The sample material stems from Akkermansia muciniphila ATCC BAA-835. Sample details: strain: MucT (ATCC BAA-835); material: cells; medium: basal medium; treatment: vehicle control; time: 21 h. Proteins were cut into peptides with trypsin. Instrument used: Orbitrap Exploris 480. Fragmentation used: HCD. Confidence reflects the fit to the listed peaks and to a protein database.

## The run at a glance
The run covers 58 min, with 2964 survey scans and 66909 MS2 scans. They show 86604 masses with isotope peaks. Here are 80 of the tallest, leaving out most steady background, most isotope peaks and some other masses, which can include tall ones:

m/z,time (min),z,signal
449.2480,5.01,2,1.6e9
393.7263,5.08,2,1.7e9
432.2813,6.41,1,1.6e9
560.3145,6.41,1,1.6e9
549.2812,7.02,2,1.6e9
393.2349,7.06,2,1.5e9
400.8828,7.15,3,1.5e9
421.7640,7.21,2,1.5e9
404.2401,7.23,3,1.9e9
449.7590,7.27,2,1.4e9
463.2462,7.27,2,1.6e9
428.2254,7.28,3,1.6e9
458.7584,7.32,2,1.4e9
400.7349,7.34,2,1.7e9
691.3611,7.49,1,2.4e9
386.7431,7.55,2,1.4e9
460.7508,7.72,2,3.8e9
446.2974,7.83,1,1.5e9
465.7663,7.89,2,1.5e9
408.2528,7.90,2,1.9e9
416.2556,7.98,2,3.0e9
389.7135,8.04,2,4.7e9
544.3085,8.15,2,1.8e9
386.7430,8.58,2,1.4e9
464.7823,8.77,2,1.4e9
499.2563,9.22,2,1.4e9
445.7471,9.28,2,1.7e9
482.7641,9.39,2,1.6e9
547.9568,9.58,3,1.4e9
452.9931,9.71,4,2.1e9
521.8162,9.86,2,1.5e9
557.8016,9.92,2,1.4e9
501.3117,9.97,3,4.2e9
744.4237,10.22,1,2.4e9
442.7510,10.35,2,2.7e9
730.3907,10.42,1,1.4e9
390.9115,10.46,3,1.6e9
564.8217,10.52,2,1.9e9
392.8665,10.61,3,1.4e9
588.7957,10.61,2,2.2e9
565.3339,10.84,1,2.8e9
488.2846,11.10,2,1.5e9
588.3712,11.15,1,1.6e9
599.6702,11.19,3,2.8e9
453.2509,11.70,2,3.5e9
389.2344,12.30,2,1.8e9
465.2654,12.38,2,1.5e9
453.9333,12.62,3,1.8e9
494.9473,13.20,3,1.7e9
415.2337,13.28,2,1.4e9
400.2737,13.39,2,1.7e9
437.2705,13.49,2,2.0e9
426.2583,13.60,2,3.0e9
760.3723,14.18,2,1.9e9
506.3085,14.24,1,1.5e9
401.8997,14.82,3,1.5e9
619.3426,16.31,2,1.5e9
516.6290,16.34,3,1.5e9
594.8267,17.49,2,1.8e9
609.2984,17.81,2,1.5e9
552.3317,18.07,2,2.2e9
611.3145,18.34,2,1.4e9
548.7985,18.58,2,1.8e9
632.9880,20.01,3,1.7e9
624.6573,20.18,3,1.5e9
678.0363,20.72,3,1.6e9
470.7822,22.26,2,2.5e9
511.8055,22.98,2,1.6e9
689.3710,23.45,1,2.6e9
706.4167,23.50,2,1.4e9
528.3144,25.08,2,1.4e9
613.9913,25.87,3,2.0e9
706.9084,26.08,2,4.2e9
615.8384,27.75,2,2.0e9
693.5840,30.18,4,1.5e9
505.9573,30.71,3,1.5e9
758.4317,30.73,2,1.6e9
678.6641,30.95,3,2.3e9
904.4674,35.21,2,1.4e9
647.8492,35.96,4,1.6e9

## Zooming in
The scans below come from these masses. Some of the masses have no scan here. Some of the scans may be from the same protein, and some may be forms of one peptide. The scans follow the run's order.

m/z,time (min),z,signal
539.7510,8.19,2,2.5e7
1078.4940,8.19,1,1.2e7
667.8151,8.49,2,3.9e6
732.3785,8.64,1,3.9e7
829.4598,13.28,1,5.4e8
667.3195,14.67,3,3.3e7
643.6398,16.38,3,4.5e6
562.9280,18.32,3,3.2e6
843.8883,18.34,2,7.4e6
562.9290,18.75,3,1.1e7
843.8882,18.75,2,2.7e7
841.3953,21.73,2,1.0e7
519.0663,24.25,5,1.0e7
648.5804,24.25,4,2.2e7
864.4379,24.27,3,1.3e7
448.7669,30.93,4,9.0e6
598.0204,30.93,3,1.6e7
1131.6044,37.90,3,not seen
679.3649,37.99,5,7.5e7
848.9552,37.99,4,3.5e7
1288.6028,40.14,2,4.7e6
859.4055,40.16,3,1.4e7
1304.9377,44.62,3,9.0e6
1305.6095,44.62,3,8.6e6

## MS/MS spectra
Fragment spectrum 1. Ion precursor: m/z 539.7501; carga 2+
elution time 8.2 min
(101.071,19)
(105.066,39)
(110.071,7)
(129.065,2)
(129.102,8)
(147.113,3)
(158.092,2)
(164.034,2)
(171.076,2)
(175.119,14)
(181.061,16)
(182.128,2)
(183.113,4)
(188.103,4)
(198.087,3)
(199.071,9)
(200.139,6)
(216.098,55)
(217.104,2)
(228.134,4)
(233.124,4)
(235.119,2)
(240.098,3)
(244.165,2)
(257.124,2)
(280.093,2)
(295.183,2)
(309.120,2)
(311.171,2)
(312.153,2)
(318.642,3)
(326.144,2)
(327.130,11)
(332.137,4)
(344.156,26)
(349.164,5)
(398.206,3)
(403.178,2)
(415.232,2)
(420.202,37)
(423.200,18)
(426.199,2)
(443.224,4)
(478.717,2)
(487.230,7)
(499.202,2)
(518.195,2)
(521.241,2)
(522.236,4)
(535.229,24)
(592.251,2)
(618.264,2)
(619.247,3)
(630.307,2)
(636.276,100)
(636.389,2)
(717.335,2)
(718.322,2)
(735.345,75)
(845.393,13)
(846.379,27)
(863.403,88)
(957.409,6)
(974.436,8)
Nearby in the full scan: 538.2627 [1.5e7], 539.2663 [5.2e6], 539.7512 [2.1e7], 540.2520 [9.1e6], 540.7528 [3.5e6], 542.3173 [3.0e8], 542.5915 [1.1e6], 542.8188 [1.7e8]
Top candidate: SQQVTDAC[Propionamide]R, highly likely, 90%
Source protein: Fumarate hydratase class I (Amuc_2144, B2UPS4)
Assignments:
  101.071 Imm-Q
  158.092 y1-NH3
  175.119 y1
  188.103 a2
  198.087 b2-H2O
  199.071 b2-NH3
  200.139 internal QV-CO
  216.098 b2
  228.134 internal QV
  257.124 internal QQ
  318.642 y5++
  326.144 b3-H2O
  327.130 b3-NH3
  332.137 y2-NH3
  344.156 b3
  349.164 y2
  403.178 y3-NH3
  415.232 a4
  420.202 y3
  423.200 y7-H2O++
  426.199 b4-NH3
  443.224 b4
  487.230 y8-H2O++
  535.229 y4
  618.264 y5-H2O
  619.247 y5-NH3
  636.276 y5
  717.335 y6-H2O
  718.322 y6-NH3
  735.345 y6
  845.393 y7-H2O
  846.379 y7-NH3
  863.403 y7
  974.436 y8-NH3

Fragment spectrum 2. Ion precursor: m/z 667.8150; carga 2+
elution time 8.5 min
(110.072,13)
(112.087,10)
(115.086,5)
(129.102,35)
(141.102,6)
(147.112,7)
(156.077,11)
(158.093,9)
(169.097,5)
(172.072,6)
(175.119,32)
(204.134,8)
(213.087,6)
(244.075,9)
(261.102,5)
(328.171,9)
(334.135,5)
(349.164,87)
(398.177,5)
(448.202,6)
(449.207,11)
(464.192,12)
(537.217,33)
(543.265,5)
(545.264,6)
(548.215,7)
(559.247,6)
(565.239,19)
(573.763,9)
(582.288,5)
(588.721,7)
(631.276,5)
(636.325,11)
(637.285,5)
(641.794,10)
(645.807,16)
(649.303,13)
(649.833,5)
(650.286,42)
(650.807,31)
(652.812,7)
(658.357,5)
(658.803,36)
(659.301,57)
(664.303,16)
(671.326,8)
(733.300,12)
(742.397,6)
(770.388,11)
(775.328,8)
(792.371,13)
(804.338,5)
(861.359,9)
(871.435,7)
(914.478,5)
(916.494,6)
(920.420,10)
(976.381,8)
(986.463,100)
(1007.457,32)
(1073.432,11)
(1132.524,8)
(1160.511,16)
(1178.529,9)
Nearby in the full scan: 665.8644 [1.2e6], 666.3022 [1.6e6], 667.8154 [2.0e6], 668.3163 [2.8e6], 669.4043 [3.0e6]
Top candidate: GNRSQQVTDACR, almost certain, 99%
Source protein: Fumarate hydratase class I (Amuc_2144, B2UPS4)
Assignments:
  112.087 Imm-R-NH3
  158.093 y1-NH3
  172.072 b2
  175.119 y1
  261.102 y2-NH3
  328.171 b3
  349.164 y3
  398.177 b4-NH3
  464.192 y4
  543.265 b5
  548.215 y5-NH3
  565.239 y5
  573.763 y10-NH3++
  582.288 y10++
  658.803 parent-H2O++
  659.301 parent-NH3++
  664.303 y6
  671.326 b6
  742.397 a7
  770.388 b7
  792.371 y7
  871.435 b8
  920.420 y8
  986.463 b9
  1007.457 y9
  1160.511 b11

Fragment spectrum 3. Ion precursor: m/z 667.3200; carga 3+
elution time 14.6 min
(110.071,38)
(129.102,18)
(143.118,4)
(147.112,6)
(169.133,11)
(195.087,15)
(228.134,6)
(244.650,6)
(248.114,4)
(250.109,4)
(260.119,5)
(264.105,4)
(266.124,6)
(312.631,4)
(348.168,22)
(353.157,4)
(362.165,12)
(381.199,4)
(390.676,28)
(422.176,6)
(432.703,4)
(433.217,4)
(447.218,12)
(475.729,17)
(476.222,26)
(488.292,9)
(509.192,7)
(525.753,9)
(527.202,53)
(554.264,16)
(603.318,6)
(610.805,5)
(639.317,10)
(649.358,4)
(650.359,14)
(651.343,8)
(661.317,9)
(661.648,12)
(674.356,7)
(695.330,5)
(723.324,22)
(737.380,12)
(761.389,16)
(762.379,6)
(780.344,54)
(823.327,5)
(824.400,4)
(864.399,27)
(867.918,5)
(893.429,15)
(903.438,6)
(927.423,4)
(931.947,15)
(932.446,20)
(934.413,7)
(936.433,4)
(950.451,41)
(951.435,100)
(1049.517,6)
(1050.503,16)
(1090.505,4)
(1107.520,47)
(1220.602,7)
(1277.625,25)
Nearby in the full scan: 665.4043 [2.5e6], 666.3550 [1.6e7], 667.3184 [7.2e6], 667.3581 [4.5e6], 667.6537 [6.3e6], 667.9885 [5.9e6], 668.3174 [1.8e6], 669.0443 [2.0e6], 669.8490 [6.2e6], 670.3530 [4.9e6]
Top candidate: HGASC[Propionamide]PVGLGVSCSADRNAK, highly likely, 90%
Source protein: Fumarate hydratase class I (Amuc_2144, B2UPS4)
Assignments:
  110.071 Imm-H
  129.102 y1-H2O
  147.112 y1
  195.087 b2
  228.134 internal GLG
  244.650 y4++
  248.114 b3-H2O
  264.105 b5++
  266.124 b3
  312.631 b6++
  353.157 b4
  362.165 b7++
  381.199 y7++
  390.676 b8++
  432.703 y8++
  447.218 b9++
  475.729 b10++
  476.222 y9++
  488.292 y4
  509.192 b5-H2O
  525.753 y10++
  527.202 b5
  554.264 y11++
  603.318 y5
  610.805 y12++
  639.317 y13++
  661.317 parent-H2O+++
  661.648 parent-NH3+++
  674.356 y6
  695.330 a7
  723.324 b7
  737.380 y15++
  761.389 y7
  780.344 b8
  824.400 y16++
  864.399 y8
  867.918 y17++
  893.429 b9
  903.438 y18++
  927.423 b19++
  931.947 y19++
  932.446 b10-H2O
  950.451 b10
  951.435 y9
  1049.517 b11
  1050.503 y10
  1107.520 y11
  1220.602 y12
  1277.625 y13

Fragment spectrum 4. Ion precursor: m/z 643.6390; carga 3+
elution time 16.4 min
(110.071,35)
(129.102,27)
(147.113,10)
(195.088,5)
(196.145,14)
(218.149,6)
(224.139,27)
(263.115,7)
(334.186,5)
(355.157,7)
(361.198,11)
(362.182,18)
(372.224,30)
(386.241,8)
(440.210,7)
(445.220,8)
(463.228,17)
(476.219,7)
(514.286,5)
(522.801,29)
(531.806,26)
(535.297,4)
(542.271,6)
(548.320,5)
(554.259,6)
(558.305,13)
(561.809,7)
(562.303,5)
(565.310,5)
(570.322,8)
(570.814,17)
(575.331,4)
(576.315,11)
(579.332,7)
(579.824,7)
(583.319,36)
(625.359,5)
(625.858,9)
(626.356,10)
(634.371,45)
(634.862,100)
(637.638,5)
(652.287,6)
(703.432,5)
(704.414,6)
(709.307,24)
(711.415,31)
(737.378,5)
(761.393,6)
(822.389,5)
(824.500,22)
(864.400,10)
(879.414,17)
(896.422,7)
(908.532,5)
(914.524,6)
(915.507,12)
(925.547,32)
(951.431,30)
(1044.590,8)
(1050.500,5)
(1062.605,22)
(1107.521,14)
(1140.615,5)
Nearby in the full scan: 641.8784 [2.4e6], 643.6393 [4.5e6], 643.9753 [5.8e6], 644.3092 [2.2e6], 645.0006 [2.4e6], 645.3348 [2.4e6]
Compared with scan 3, this peptide measures about 71.04 Da lighter. Recurring here: that scan's y7, y8, y9, y9++, y10, y11, y11++ and y15++. Shifted by that mass, divided by the ion's charge: scan 3's b7 to 652.287, b8 to 709.307, b8++ to 355.157, b9 to 822.389, b10 to 879.414.
Top candidate: HGASCPVGLGVSCSADRNAK, almost certain, 99%
Source protein: Fumarate hydratase class I (Amuc_2144, B2UPS4)
Assignments:
  110.071 Imm-H
  129.102 y1-H2O
  147.113 y1
  195.088 b2
  218.149 y2
  355.157 b8++
  440.210 b10++
  476.219 y9++
  554.259 y11++
  637.638 parent-H2O+++
  652.287 b7
  709.307 b8
  737.378 y15++
  761.393 y7
  822.389 b9
  864.400 y8
  879.414 b10
  896.422 y19++
  951.431 y9
  1050.500 y10
  1107.521 y11

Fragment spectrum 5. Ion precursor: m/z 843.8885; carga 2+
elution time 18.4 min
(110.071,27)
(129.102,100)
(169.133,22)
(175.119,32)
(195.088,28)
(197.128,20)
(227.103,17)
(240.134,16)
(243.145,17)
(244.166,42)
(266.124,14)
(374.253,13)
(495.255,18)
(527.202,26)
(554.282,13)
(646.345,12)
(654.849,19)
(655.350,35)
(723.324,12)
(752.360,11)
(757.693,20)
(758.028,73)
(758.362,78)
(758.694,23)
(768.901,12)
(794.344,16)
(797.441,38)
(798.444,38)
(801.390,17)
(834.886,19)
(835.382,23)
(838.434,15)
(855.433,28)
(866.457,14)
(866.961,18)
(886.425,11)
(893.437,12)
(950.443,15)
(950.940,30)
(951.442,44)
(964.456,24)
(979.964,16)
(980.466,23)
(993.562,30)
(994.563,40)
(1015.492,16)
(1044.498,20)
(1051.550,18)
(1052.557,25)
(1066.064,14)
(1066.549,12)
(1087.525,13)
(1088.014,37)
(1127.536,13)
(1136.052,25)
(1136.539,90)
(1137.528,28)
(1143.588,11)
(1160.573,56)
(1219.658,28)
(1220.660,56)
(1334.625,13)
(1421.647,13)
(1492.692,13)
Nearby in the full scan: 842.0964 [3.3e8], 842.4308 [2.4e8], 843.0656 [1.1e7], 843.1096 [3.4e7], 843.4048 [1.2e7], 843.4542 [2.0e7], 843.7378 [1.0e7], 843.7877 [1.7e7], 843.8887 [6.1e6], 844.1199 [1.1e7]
Compared with scan 3, the neutral mass is about 313.18 Da lighter. The peaks in common include that scan's b2, b3, b5, b7, b9 and b10. Moved by the same mass: that scan's y4 to 175.119 (y1 here), y11 to 794.344 (y8 here), y13 to 964.456 (y10 here).
Top candidate: HGASC[Propionamide]PVGLGVSCSADR, highly likely, 90%
Source protein: Fumarate hydratase class I (Amuc_2144, B2UPS4)
Assignments:
  110.071 Imm-H
  175.119 y1
  195.088 b2
  266.124 b3
  527.202 b5
  723.324 b7
  794.344 y8
  834.886 parent-H2O++
  835.382 parent-NH3++
  893.437 b9
  950.443 b10
  964.456 y10
  1136.539 b12
  1160.573 y12
  1334.625 y13
  1421.647 y14
  1492.692 y15

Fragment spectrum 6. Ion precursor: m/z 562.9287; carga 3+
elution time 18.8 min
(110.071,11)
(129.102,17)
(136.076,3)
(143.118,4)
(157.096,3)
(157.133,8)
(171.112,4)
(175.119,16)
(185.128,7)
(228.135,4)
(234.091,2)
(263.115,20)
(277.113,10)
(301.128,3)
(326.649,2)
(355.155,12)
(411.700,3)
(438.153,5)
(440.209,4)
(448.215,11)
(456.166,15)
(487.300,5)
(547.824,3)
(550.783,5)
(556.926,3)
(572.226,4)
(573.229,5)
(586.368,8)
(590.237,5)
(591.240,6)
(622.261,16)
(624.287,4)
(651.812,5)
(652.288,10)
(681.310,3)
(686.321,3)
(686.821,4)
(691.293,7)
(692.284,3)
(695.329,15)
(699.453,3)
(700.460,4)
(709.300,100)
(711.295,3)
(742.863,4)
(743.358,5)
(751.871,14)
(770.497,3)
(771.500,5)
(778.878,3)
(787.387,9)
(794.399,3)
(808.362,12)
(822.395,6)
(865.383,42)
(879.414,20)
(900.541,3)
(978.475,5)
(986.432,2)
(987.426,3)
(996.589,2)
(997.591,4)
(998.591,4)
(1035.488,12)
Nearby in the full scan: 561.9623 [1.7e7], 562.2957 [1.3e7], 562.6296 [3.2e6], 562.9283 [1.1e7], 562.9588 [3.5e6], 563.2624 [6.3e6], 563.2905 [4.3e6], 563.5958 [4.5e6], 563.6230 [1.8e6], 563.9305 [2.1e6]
Against scan 4, the neutral mass is about 242.13 Da lighter. Shared peaks include scan 4's b7, b8++, b9, b10 and b10++. Moved by the same mass: scan 4's y8 to 622.261 (y5 here), y10 to 808.362 (y7 here), y11 to 865.383 (y8 here).
Top candidate: HGASCPVGLGVSC[Propionamide]SADR, highly likely, 90%
Source protein: Fumarate hydratase class I (Amuc_2144, B2UPS4)
Assignments:
  110.071 Imm-H
  129.102 internal VG-CO
  143.118 internal GL-CO
  157.096 internal VG
  171.112 internal GL
  175.119 y1
  228.135 internal GLG
  277.113 b6++
  326.649 b7++
  355.155 b8++
  411.700 b9++
  438.153 b5-H2O
  440.209 b10++
  448.215 y4
  456.166 b5
  556.926 parent-H2O+++
  622.261 y5
  624.287 a7
  652.288 b7
  691.293 b8-H2O
  794.399 a9
  808.362 y7
  822.395 b9
  865.383 y8
  879.414 b10
  978.475 b11
  1035.488 y10

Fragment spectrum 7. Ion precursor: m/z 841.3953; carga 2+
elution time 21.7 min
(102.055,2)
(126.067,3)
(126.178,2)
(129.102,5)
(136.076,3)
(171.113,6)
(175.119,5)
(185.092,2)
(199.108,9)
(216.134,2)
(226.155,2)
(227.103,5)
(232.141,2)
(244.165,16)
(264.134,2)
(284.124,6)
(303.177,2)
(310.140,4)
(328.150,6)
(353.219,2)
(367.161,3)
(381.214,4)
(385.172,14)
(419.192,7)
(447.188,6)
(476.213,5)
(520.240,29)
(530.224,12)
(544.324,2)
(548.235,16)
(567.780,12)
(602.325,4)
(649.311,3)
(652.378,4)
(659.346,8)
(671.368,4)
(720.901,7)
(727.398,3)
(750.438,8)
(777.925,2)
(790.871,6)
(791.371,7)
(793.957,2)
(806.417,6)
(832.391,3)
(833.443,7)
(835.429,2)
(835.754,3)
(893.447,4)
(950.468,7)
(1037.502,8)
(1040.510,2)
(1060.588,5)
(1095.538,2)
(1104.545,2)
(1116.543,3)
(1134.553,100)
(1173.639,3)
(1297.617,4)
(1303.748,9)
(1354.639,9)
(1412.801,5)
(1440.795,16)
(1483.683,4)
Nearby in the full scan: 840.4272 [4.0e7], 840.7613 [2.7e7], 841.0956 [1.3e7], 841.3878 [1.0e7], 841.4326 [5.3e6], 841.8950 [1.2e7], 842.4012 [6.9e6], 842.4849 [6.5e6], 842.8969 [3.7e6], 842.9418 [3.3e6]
Top candidate: TPEGYPSGSFGPTTAGR, almost certain, 99%
Source protein: Fumarate hydratase class I (Amuc_2144, B2UPS4)
Assignments:
  102.055 Imm-E
  136.076 Imm-Y
  171.113 a2
  175.119 y1
  185.092 internal PS
  199.108 b2
  227.103 internal PE
  232.141 y2
  284.124 internal PEG
  303.177 y3
  310.140 b3-H2O
  328.150 b3
  367.161 b4-H2O
  385.172 b4
  447.188 internal PEGY
  476.213 internal PSGSF
  520.240 a5
  530.224 b5-H2O
  548.235 b5
  567.780 y12++
  602.325 y6
  649.311 y13++
  659.346 y7
  790.871 y16++
  791.371 y16++ M+1
  806.417 y8
  832.391 parent-H2O++
  893.447 y9
  950.468 y10
  1037.502 y11
  1116.543 y12-H2O
  1134.553 y12
  1297.617 y13
  1354.639 y14
  1483.683 y15

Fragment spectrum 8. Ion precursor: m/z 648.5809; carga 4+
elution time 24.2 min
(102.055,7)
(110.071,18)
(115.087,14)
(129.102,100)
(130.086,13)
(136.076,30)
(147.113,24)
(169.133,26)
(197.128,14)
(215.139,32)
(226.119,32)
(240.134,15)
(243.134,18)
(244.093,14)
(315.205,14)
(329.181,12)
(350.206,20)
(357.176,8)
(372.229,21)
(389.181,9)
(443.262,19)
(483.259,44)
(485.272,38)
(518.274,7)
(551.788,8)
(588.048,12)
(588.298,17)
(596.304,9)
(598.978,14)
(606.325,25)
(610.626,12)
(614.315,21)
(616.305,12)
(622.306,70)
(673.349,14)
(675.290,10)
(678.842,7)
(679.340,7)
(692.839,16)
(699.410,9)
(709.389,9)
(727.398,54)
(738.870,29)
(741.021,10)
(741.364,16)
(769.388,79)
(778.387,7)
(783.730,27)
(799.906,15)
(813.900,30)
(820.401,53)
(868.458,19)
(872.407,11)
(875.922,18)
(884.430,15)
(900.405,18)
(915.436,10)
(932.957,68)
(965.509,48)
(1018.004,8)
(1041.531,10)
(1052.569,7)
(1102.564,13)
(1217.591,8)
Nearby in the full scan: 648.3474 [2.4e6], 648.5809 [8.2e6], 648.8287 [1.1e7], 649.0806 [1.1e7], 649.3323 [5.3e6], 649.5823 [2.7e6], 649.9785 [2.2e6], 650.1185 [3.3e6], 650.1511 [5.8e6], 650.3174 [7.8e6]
Top candidate: LEKGEGLPQYMKDHPVYYAGPAK, almost certain, 99%
Source protein: Fumarate hydratase class I (Amuc_2144, B2UPS4)
Assignments:
  102.055 Imm-E
  110.071 Imm-H
  129.102 y1-H2O
  130.086 y1-NH3
  136.076 Imm-Y
  147.113 y1
  169.133 internal PV-CO
  197.128 internal PV
  215.139 a2
  226.119 internal PQ
  243.134 b2
  244.093 internal GEG
  315.205 y3
  357.176 internal GEGL
  372.229 y4
  389.181 internal PQY
  443.262 y5
  483.259 y9++
  551.788 y10++
  588.048 y21++++
  588.298 y21++++ M+1
  596.304 b6-H2O
  606.325 y6
  614.315 b6
  622.306 y16+++
  673.349 y12++
  679.340 b12-NH3++
  709.389 b7-H2O
  727.398 b7
  738.870 y13++
  769.388 y7
  783.730 y21+++
  813.900 b14++
  820.401 y14++
  868.458 y8
  875.922 y15-NH3++
  884.430 y15++
  932.957 y16++
  965.509 y9
  1018.004 y18++
  1102.564 y10
  1217.591 y11

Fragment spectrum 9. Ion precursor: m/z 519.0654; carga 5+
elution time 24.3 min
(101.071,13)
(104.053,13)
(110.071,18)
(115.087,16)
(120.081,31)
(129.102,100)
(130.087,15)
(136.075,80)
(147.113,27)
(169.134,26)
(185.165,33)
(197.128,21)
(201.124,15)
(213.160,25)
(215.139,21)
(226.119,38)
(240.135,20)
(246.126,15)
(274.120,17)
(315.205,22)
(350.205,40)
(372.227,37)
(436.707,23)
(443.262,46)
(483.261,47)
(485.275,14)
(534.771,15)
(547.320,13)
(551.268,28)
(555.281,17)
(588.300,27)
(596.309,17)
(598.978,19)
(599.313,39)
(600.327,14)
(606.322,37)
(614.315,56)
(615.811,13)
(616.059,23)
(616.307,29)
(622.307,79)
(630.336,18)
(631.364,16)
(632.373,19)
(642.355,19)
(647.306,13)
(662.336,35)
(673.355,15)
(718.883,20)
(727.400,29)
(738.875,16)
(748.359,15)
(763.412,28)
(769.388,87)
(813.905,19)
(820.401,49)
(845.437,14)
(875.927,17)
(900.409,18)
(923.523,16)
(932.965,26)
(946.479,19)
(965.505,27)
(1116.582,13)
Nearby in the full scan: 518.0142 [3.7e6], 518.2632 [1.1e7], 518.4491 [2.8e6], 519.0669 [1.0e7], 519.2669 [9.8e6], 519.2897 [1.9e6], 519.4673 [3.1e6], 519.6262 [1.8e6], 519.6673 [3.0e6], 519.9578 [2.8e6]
Same neutral mass as scan 8, in a different charge state and at about the same time. Shared peaks include that scan's y7, y9, y9++, y12++, y13++, y14++, y16++ and y16+++.
Top candidate: LEKGEGLPQYMKDHPVYYAGPAK, almost certain, 99%
Source protein: Fumarate hydratase class I (Amuc_2144, B2UPS4)
Assignments:
  101.071 Imm-Q
  104.053 Imm-M
  110.071 Imm-H
  129.102 y1-H2O
  130.087 y1-NH3
  136.075 Imm-Y
  147.113 y1
  169.134 internal PV-CO
  197.128 internal PV
  201.124 y2-NH3
  215.139 a2
  226.119 internal PQ
  315.205 y3
  372.227 y4
  443.262 y5
  483.261 y9++
  551.268 internal QYMK
  596.309 b6-H2O
  606.322 y6
  614.315 b6
  622.307 y16+++
  673.355 y12++
  727.400 b7
  738.875 y13++
  769.388 y7
  813.905 b14++
  820.401 y14++
  875.927 y15-NH3++
  932.965 y16++
  965.505 y9

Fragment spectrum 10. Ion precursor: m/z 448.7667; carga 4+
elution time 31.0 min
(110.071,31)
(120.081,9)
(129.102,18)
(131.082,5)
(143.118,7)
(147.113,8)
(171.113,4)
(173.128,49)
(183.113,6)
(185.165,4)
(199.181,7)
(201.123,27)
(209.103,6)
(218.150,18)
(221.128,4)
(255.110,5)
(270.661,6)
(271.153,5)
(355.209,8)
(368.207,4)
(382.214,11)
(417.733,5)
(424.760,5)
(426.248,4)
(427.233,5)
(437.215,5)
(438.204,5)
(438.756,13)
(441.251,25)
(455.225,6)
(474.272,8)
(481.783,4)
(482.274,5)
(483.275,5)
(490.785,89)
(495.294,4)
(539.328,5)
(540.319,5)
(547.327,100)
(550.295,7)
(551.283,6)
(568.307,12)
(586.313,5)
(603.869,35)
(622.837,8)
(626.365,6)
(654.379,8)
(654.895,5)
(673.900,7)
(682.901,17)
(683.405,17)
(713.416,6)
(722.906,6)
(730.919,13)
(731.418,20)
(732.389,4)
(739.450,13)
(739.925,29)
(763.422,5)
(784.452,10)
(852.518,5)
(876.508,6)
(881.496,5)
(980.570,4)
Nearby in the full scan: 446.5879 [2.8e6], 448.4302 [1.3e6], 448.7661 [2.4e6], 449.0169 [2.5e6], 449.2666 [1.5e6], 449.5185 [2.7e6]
Top candidate: LSLNGTIIVARDIAHAK, almost certain, 99%
Source protein: Fumarate hydratase class I (Amuc_2144, B2UPS4)
Assignments:
  110.071 Imm-H
  129.102 y1-H2O
  143.118 internal VA-CO
  147.113 y1
  171.113 internal VA
  173.128 a2
  183.113 b2-H2O
  201.123 b2
  209.103 internal AH
  218.150 y2
  355.209 y3
  426.248 y4
  437.215 internal DIAH
  441.251 y8++
  481.783 y9-H2O++
  482.274 y9-NH3++
  490.785 y9++
  539.328 y5
  547.327 y10++
  568.307 b6-H2O
  586.313 b6
  603.869 y11++
  673.900 y13-H2O++
  682.901 y13++
  683.405 y13++ M+1
  730.919 y14-H2O++
  731.418 y14-NH3++
  739.925 y14++
  881.496 y8
  980.570 y9

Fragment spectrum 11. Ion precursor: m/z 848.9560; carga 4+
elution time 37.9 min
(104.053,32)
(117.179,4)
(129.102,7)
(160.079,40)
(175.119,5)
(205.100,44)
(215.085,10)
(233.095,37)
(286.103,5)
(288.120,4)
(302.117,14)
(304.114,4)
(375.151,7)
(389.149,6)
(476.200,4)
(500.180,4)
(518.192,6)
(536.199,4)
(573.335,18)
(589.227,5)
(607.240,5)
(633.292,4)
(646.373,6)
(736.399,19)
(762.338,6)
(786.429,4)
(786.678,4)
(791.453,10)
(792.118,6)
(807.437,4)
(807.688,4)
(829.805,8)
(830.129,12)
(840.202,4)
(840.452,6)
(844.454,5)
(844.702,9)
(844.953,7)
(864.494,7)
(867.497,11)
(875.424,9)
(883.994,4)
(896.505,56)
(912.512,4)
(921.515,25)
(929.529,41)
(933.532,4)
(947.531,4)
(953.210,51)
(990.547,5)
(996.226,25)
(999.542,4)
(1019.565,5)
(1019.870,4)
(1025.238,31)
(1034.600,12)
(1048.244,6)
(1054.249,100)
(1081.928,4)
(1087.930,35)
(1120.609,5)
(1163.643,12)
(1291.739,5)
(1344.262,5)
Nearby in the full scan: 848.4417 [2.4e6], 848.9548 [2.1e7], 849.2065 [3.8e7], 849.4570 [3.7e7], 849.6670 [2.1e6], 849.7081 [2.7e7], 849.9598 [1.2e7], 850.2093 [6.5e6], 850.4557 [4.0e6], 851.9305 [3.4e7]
Top candidate: MTSSEAVSIDLNRPMKEVLKELGKYPVTTR, almost certain, 99%
Source protein: Fumarate hydratase class I (Amuc_2144, B2UPS4)
Assignments:
  104.053 Imm-M
  175.119 y1
  205.100 a2
  215.085 b2-H2O
  233.095 b2
  286.103 internal SSE-H2O
  288.120 internal SEA
  302.117 b3-H2O
  304.114 internal SSE
  375.151 internal SSEA
  389.149 b4-H2O
  518.192 b5-H2O
  536.199 b5
  573.335 y5
  589.227 b6-H2O
  607.240 b6
  646.373 y11++
  736.399 y6
  791.453 y20+++
  829.805 y21+++
  844.454 parent-H2O++++
  844.702 parent-NH3++++
  844.953 parent-NH3++++ M+1
  864.494 y7
  867.497 y22+++
  896.505 y23+++
  921.515 y8
  929.529 y24+++
  953.210 y25+++
  996.226 y26+++
  1025.238 y27+++
  1034.600 y9
  1054.249 y28+++
  1087.930 y29+++
  1163.643 y10
  1291.739 y11
  1344.262 y23++

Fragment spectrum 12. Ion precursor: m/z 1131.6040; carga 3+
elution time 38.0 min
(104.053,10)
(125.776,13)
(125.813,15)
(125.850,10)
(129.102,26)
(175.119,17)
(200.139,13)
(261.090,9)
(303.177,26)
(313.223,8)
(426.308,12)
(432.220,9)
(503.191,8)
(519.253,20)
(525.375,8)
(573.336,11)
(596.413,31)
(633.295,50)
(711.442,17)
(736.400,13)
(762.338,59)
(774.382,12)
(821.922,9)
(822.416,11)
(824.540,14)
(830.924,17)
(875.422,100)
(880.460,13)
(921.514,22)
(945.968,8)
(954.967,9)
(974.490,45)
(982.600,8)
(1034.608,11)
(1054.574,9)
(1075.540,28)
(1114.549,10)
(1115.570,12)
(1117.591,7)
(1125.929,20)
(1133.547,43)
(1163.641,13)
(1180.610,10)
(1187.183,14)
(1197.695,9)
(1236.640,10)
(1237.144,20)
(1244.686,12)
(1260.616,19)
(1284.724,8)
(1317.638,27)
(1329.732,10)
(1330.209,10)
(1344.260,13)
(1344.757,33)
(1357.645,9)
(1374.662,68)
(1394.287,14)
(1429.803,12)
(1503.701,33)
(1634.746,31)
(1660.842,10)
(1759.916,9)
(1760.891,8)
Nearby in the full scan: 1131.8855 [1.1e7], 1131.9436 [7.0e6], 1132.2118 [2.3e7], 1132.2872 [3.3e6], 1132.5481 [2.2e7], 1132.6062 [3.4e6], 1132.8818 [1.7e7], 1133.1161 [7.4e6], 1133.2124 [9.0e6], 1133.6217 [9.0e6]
Same neutral mass as scan 11, at another charge and at about the same time. The peaks in common include scan 11's y1, y5, y6, y8, y9, y10 and y23++.
Top candidate: MTSSEAVSIDLNRPMKEVLKELGKYPVTTR, highly likely, 90%
Source protein: Fumarate hydratase class I (Amuc_2144, B2UPS4)
Assignments:
  104.053 Imm-M
  175.119 y1
  573.336 y5
  736.400 y6
  921.514 y8
  1034.608 y9
  1115.570 b20++
  1125.929 parent-NH3+++
  1163.641 y10
  1236.640 b22++
  1237.144 b22++ M+1
  1344.260 y23++
  1344.757 y23++ M+1
  1760.891 b16

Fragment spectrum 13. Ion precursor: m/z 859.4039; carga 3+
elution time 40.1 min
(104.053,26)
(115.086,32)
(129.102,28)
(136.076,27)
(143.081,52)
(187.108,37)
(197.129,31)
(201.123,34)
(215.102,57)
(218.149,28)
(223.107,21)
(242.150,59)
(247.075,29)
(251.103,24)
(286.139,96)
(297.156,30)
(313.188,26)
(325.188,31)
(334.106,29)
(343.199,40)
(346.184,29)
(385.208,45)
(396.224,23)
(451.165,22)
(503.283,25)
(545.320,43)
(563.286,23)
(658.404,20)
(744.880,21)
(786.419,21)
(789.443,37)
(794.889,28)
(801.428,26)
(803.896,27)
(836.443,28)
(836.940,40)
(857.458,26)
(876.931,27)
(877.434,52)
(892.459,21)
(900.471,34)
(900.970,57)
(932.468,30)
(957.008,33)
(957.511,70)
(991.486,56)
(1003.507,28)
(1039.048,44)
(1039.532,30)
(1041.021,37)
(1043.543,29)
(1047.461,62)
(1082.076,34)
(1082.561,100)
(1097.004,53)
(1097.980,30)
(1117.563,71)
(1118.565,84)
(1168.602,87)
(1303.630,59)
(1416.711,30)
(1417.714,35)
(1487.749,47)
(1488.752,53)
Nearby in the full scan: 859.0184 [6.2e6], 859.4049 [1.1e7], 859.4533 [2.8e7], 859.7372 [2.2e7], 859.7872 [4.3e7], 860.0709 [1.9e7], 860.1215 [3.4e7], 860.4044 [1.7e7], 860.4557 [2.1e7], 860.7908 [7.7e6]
Top candidate: MDSYVDLFQENGGSMIMIAKGNR, highly likely, 90%
Source protein: Fumarate hydratase class I (Amuc_2144, B2UPS4)
Assignments:
  104.053 Imm-M
  136.076 Imm-Y
  247.075 b2
  334.106 b3
  346.184 y3
  545.320 y5
  658.404 y6
  789.443 y7
  794.889 y15-NH3++
  876.931 y16++
  877.434 y16++ M+1
Likely also present: AAVTASYLQAIALWNAGKEDEGVAK (3+), giving b2 143.081, y2 218.149, b3 242.150, b4 343.199, y5 503.283, y9 932.468, y10 1003.507, y12 1303.630, y13 1416.711, y14 1487.749

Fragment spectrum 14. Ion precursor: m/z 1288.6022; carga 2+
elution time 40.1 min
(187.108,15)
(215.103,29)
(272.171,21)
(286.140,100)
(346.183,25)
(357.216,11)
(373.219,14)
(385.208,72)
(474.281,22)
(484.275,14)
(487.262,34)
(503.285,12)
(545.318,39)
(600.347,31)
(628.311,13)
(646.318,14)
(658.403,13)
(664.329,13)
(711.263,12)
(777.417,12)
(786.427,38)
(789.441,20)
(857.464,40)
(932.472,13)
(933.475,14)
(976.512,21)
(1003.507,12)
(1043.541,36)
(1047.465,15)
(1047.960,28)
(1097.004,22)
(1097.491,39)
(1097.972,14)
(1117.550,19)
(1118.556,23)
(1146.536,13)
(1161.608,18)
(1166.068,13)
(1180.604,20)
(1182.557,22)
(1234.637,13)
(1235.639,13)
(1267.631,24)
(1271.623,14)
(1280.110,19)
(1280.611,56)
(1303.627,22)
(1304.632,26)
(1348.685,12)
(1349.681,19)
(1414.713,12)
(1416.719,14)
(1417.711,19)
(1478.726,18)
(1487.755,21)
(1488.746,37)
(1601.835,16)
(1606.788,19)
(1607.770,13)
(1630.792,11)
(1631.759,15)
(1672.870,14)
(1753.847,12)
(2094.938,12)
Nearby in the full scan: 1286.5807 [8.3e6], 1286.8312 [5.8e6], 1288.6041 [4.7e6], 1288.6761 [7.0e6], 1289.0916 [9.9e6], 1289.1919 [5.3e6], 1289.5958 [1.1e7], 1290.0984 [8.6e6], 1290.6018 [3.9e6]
The same neutral mass as scan 13, in a different charge state and at about the same time. Shared peaks include scan 13's y3, y5, y6 and y7.
Top candidate: MDSYVDLFQENGGSMIMIAKGNR, highly likely, 90%
Source protein: Fumarate hydratase class I (Amuc_2144, B2UPS4)
Assignments:
  346.183 y3
  474.281 y4
  545.318 y5
  658.403 y6
  711.263 b6
  789.441 y7
  933.475 y17++
  1234.637 y12
  1235.639 y12 M+1
  1280.110 parent-NH3++
  1280.611 parent-NH3++ M+1
  1348.685 y13
  1349.681 y13 M+1
Likely also present: AAVTASYLQAIALWNAGKEDEGVAK (2+), giving y5 503.285, b7 664.329, b8 777.417, y9 932.472, b10 976.512, y10 1003.507, y11 1117.550, y12 1303.627, y13 1416.719, y14 1487.755

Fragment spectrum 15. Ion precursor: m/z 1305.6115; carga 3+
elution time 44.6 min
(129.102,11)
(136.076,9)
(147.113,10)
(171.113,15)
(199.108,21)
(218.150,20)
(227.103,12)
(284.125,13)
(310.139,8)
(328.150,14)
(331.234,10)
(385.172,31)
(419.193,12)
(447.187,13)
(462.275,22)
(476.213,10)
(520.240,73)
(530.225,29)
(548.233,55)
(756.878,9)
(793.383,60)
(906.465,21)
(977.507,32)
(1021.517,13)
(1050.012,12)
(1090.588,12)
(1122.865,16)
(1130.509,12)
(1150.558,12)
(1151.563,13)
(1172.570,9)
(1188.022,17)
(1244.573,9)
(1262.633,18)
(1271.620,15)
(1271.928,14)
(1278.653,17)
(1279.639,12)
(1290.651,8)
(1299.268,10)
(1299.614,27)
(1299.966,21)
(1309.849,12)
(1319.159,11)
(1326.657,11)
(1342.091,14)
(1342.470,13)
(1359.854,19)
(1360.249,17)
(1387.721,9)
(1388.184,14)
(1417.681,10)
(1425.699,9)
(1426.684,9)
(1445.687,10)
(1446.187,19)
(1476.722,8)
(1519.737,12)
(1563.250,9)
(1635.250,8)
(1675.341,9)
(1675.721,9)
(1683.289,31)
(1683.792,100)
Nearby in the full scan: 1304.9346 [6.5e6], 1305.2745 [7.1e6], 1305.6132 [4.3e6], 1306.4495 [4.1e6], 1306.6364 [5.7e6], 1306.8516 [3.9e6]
Top candidate: TPEGYPSGSFGPTTAGRMDSYVDLFQENGGSMIMIAK picked at isotope +3, about even, 60%; alternatively TPEGYPSGSFGPTTAGRMDSYVDLFQ[Deamidated]ENGGSMIMIAK picked at isotope +2, less likely, 25%; alternatively other, less likely, 15%
The extra dalton could be deamidation or an isotope peak.
Source protein: Fumarate hydratase class I (Amuc_2144, B2UPS4)
Assignments (best match):
  129.102 y1-H2O
  136.076 Imm-Y
  147.113 y1
  171.113 a2
  199.108 b2
  218.150 y2
  284.125 internal PEG
  310.139 b3-H2O
  328.150 b3
  331.234 y3
  385.172 b4
  447.187 internal PEGY
  462.275 y4
  476.213 internal PSGSF
  520.240 a5
  530.225 b5-H2O
  548.233 b5
  1021.517 y10
  1150.558 y11
  1151.563 y11 M+1
  1425.699 y13

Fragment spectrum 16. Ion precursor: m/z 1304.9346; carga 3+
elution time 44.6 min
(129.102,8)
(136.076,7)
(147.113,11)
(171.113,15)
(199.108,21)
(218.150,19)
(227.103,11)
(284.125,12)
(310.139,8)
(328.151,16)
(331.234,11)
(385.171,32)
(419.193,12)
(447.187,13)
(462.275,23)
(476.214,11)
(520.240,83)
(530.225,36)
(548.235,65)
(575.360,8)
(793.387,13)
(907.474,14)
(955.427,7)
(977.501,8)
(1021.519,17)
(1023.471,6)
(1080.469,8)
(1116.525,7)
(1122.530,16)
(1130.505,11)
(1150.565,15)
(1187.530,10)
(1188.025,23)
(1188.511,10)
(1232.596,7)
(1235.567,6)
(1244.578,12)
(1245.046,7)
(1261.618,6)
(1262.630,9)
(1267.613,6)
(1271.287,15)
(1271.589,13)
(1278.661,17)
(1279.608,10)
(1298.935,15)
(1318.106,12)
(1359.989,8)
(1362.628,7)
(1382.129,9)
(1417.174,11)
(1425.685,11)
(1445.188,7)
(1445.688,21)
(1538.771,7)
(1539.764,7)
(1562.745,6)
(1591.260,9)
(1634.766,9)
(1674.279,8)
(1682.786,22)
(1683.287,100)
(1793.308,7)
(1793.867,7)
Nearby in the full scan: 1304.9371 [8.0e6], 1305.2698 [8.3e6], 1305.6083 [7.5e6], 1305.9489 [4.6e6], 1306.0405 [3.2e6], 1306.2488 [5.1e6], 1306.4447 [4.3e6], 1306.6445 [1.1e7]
Compared with scan 7, this peptide measures about 2231.01 Da heavier. Shared peaks include that scan's b2, b3, b4 and b5. Shifted by that mass, divided by the ion's charge: scan 7's y12++ to 1683.287 (y32++ here).
Top candidate: TPEGYPSGSFGPTTAGRMDSYVDLFQ[Deamidated]ENGGSMIMIAK, highly likely, 85%; alternatively other, less likely, 15%
Source protein: Fumarate hydratase class I (Amuc_2144, B2UPS4)
Assignments:
  129.102 y1-H2O
  136.076 Imm-Y
  147.113 y1
  171.113 a2
  199.108 b2
  218.150 y2
  227.103 internal PE
  284.125 internal PEG
  310.139 b3-H2O
  328.151 b3
  331.234 y3
  385.171 b4
  447.187 internal PEGY
  462.275 y4
  476.214 internal PSGSF
  520.240 a5
  530.225 b5-H2O
  548.235 b5
  575.360 y5
  907.474 y9
  955.427 b19++
  1021.519 y10
  1080.469 b11
  1116.525 y20-H2O++
  1150.565 y11
  1187.530 b23++
  1188.025 b23++ M+1
  1235.567 b24-NH3++
  1267.613 y23++
  1279.608 y12
  1298.935 parent-H2O+++
  1318.106 y24++
  1382.129 b26++
  1417.174 y26++
  1445.688 y27++
  1539.764 y14
  1562.745 y29++
  1591.260 y30++
  1634.766 y31++
  1674.279 y32-H2O++
  1683.287 y32++
  1793.308 y34++

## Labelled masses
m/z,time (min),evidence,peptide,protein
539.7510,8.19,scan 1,SQQVTDAC[Propionamide]R,Fumarate hydratase class I (B2UPS4)
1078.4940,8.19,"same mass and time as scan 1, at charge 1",SQQVTDAC[Propionamide]R,Fumarate hydratase class I (B2UPS4)
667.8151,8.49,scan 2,GNRSQQVTDACR,Fumarate hydratase class I (B2UPS4)
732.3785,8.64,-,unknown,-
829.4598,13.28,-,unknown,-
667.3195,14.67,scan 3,HGASC[Propionamide]PVGLGVSCSADRNAK,Fumarate hydratase class I (B2UPS4)
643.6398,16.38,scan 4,HGASCPVGLGVSCSADRNAK,Fumarate hydratase class I (B2UPS4)
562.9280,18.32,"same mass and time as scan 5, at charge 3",HGASC[Propionamide]PVGLGVSCSADR,Fumarate hydratase class I (B2UPS4)
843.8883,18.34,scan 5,HGASC[Propionamide]PVGLGVSCSADR,Fumarate hydratase class I (B2UPS4)
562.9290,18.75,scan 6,HGASCPVGLGVSC[Propionamide]SADR,Fumarate hydratase class I (B2UPS4)
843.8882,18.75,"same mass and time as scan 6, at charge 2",HGASCPVGLGVSC[Propionamide]SADR,Fumarate hydratase class I (B2UPS4)
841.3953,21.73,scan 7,TPEGYPSGSFGPTTAGR,Fumarate hydratase class I (B2UPS4)
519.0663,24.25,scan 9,LEKGEGLPQYMKDHPVYYAGPAK,Fumarate hydratase class I (B2UPS4)
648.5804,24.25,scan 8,LEKGEGLPQYMKDHPVYYAGPAK,Fumarate hydratase class I (B2UPS4)
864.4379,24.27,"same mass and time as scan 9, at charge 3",LEKGEGLPQYMKDHPVYYAGPAK,Fumarate hydratase class I (B2UPS4)
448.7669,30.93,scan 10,LSLNGTIIVARDIAHAK,Fumarate hydratase class I (B2UPS4)
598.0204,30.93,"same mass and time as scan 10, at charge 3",LSLNGTIIVARDIAHAK,Fumarate hydratase class I (B2UPS4)
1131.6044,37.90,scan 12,MTSSEAVSIDLNRPMKEVLKELGKYPVTTR,Fumarate hydratase class I (B2UPS4)
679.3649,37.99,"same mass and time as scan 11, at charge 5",MTSSEAVSIDLNRPMKEVLKELGKYPVTTR,Fumarate hydratase class I (B2UPS4)
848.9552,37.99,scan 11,MTSSEAVSIDLNRPMKEVLKELGKYPVTTR,Fumarate hydratase class I (B2UPS4)
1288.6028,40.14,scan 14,MDSYVDLFQENGGSMIMIAKGNR,Fumarate hydratase class I (B2UPS4)
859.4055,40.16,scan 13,MDSYVDLFQENGGSMIMIAKGNR,Fumarate hydratase class I (B2UPS4)
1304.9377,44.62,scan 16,TPEGYPSGSFGPTTAGRMDSYVDLFQ[Deamidated]ENGGSMIMIAK,Fumarate hydratase class I (B2UPS4)
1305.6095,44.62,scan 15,TPEGYPSGSFGPTTAGRMDSYVDLFQENGGSMIMIAK picked at isotope +3 (uncertain),Fumarate hydratase class I (B2UPS4)

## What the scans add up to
- Scans 1, 2, 3, 4, 5, 6, 7, 8, 9, 10, 11, 12, 13, 14, 15 and 16: 10 peptides of Fumarate hydratase class I (Amuc_2144, B2UPS4). These scans cover residues 306-325, 352-398 and 403-474 of its 548 residues.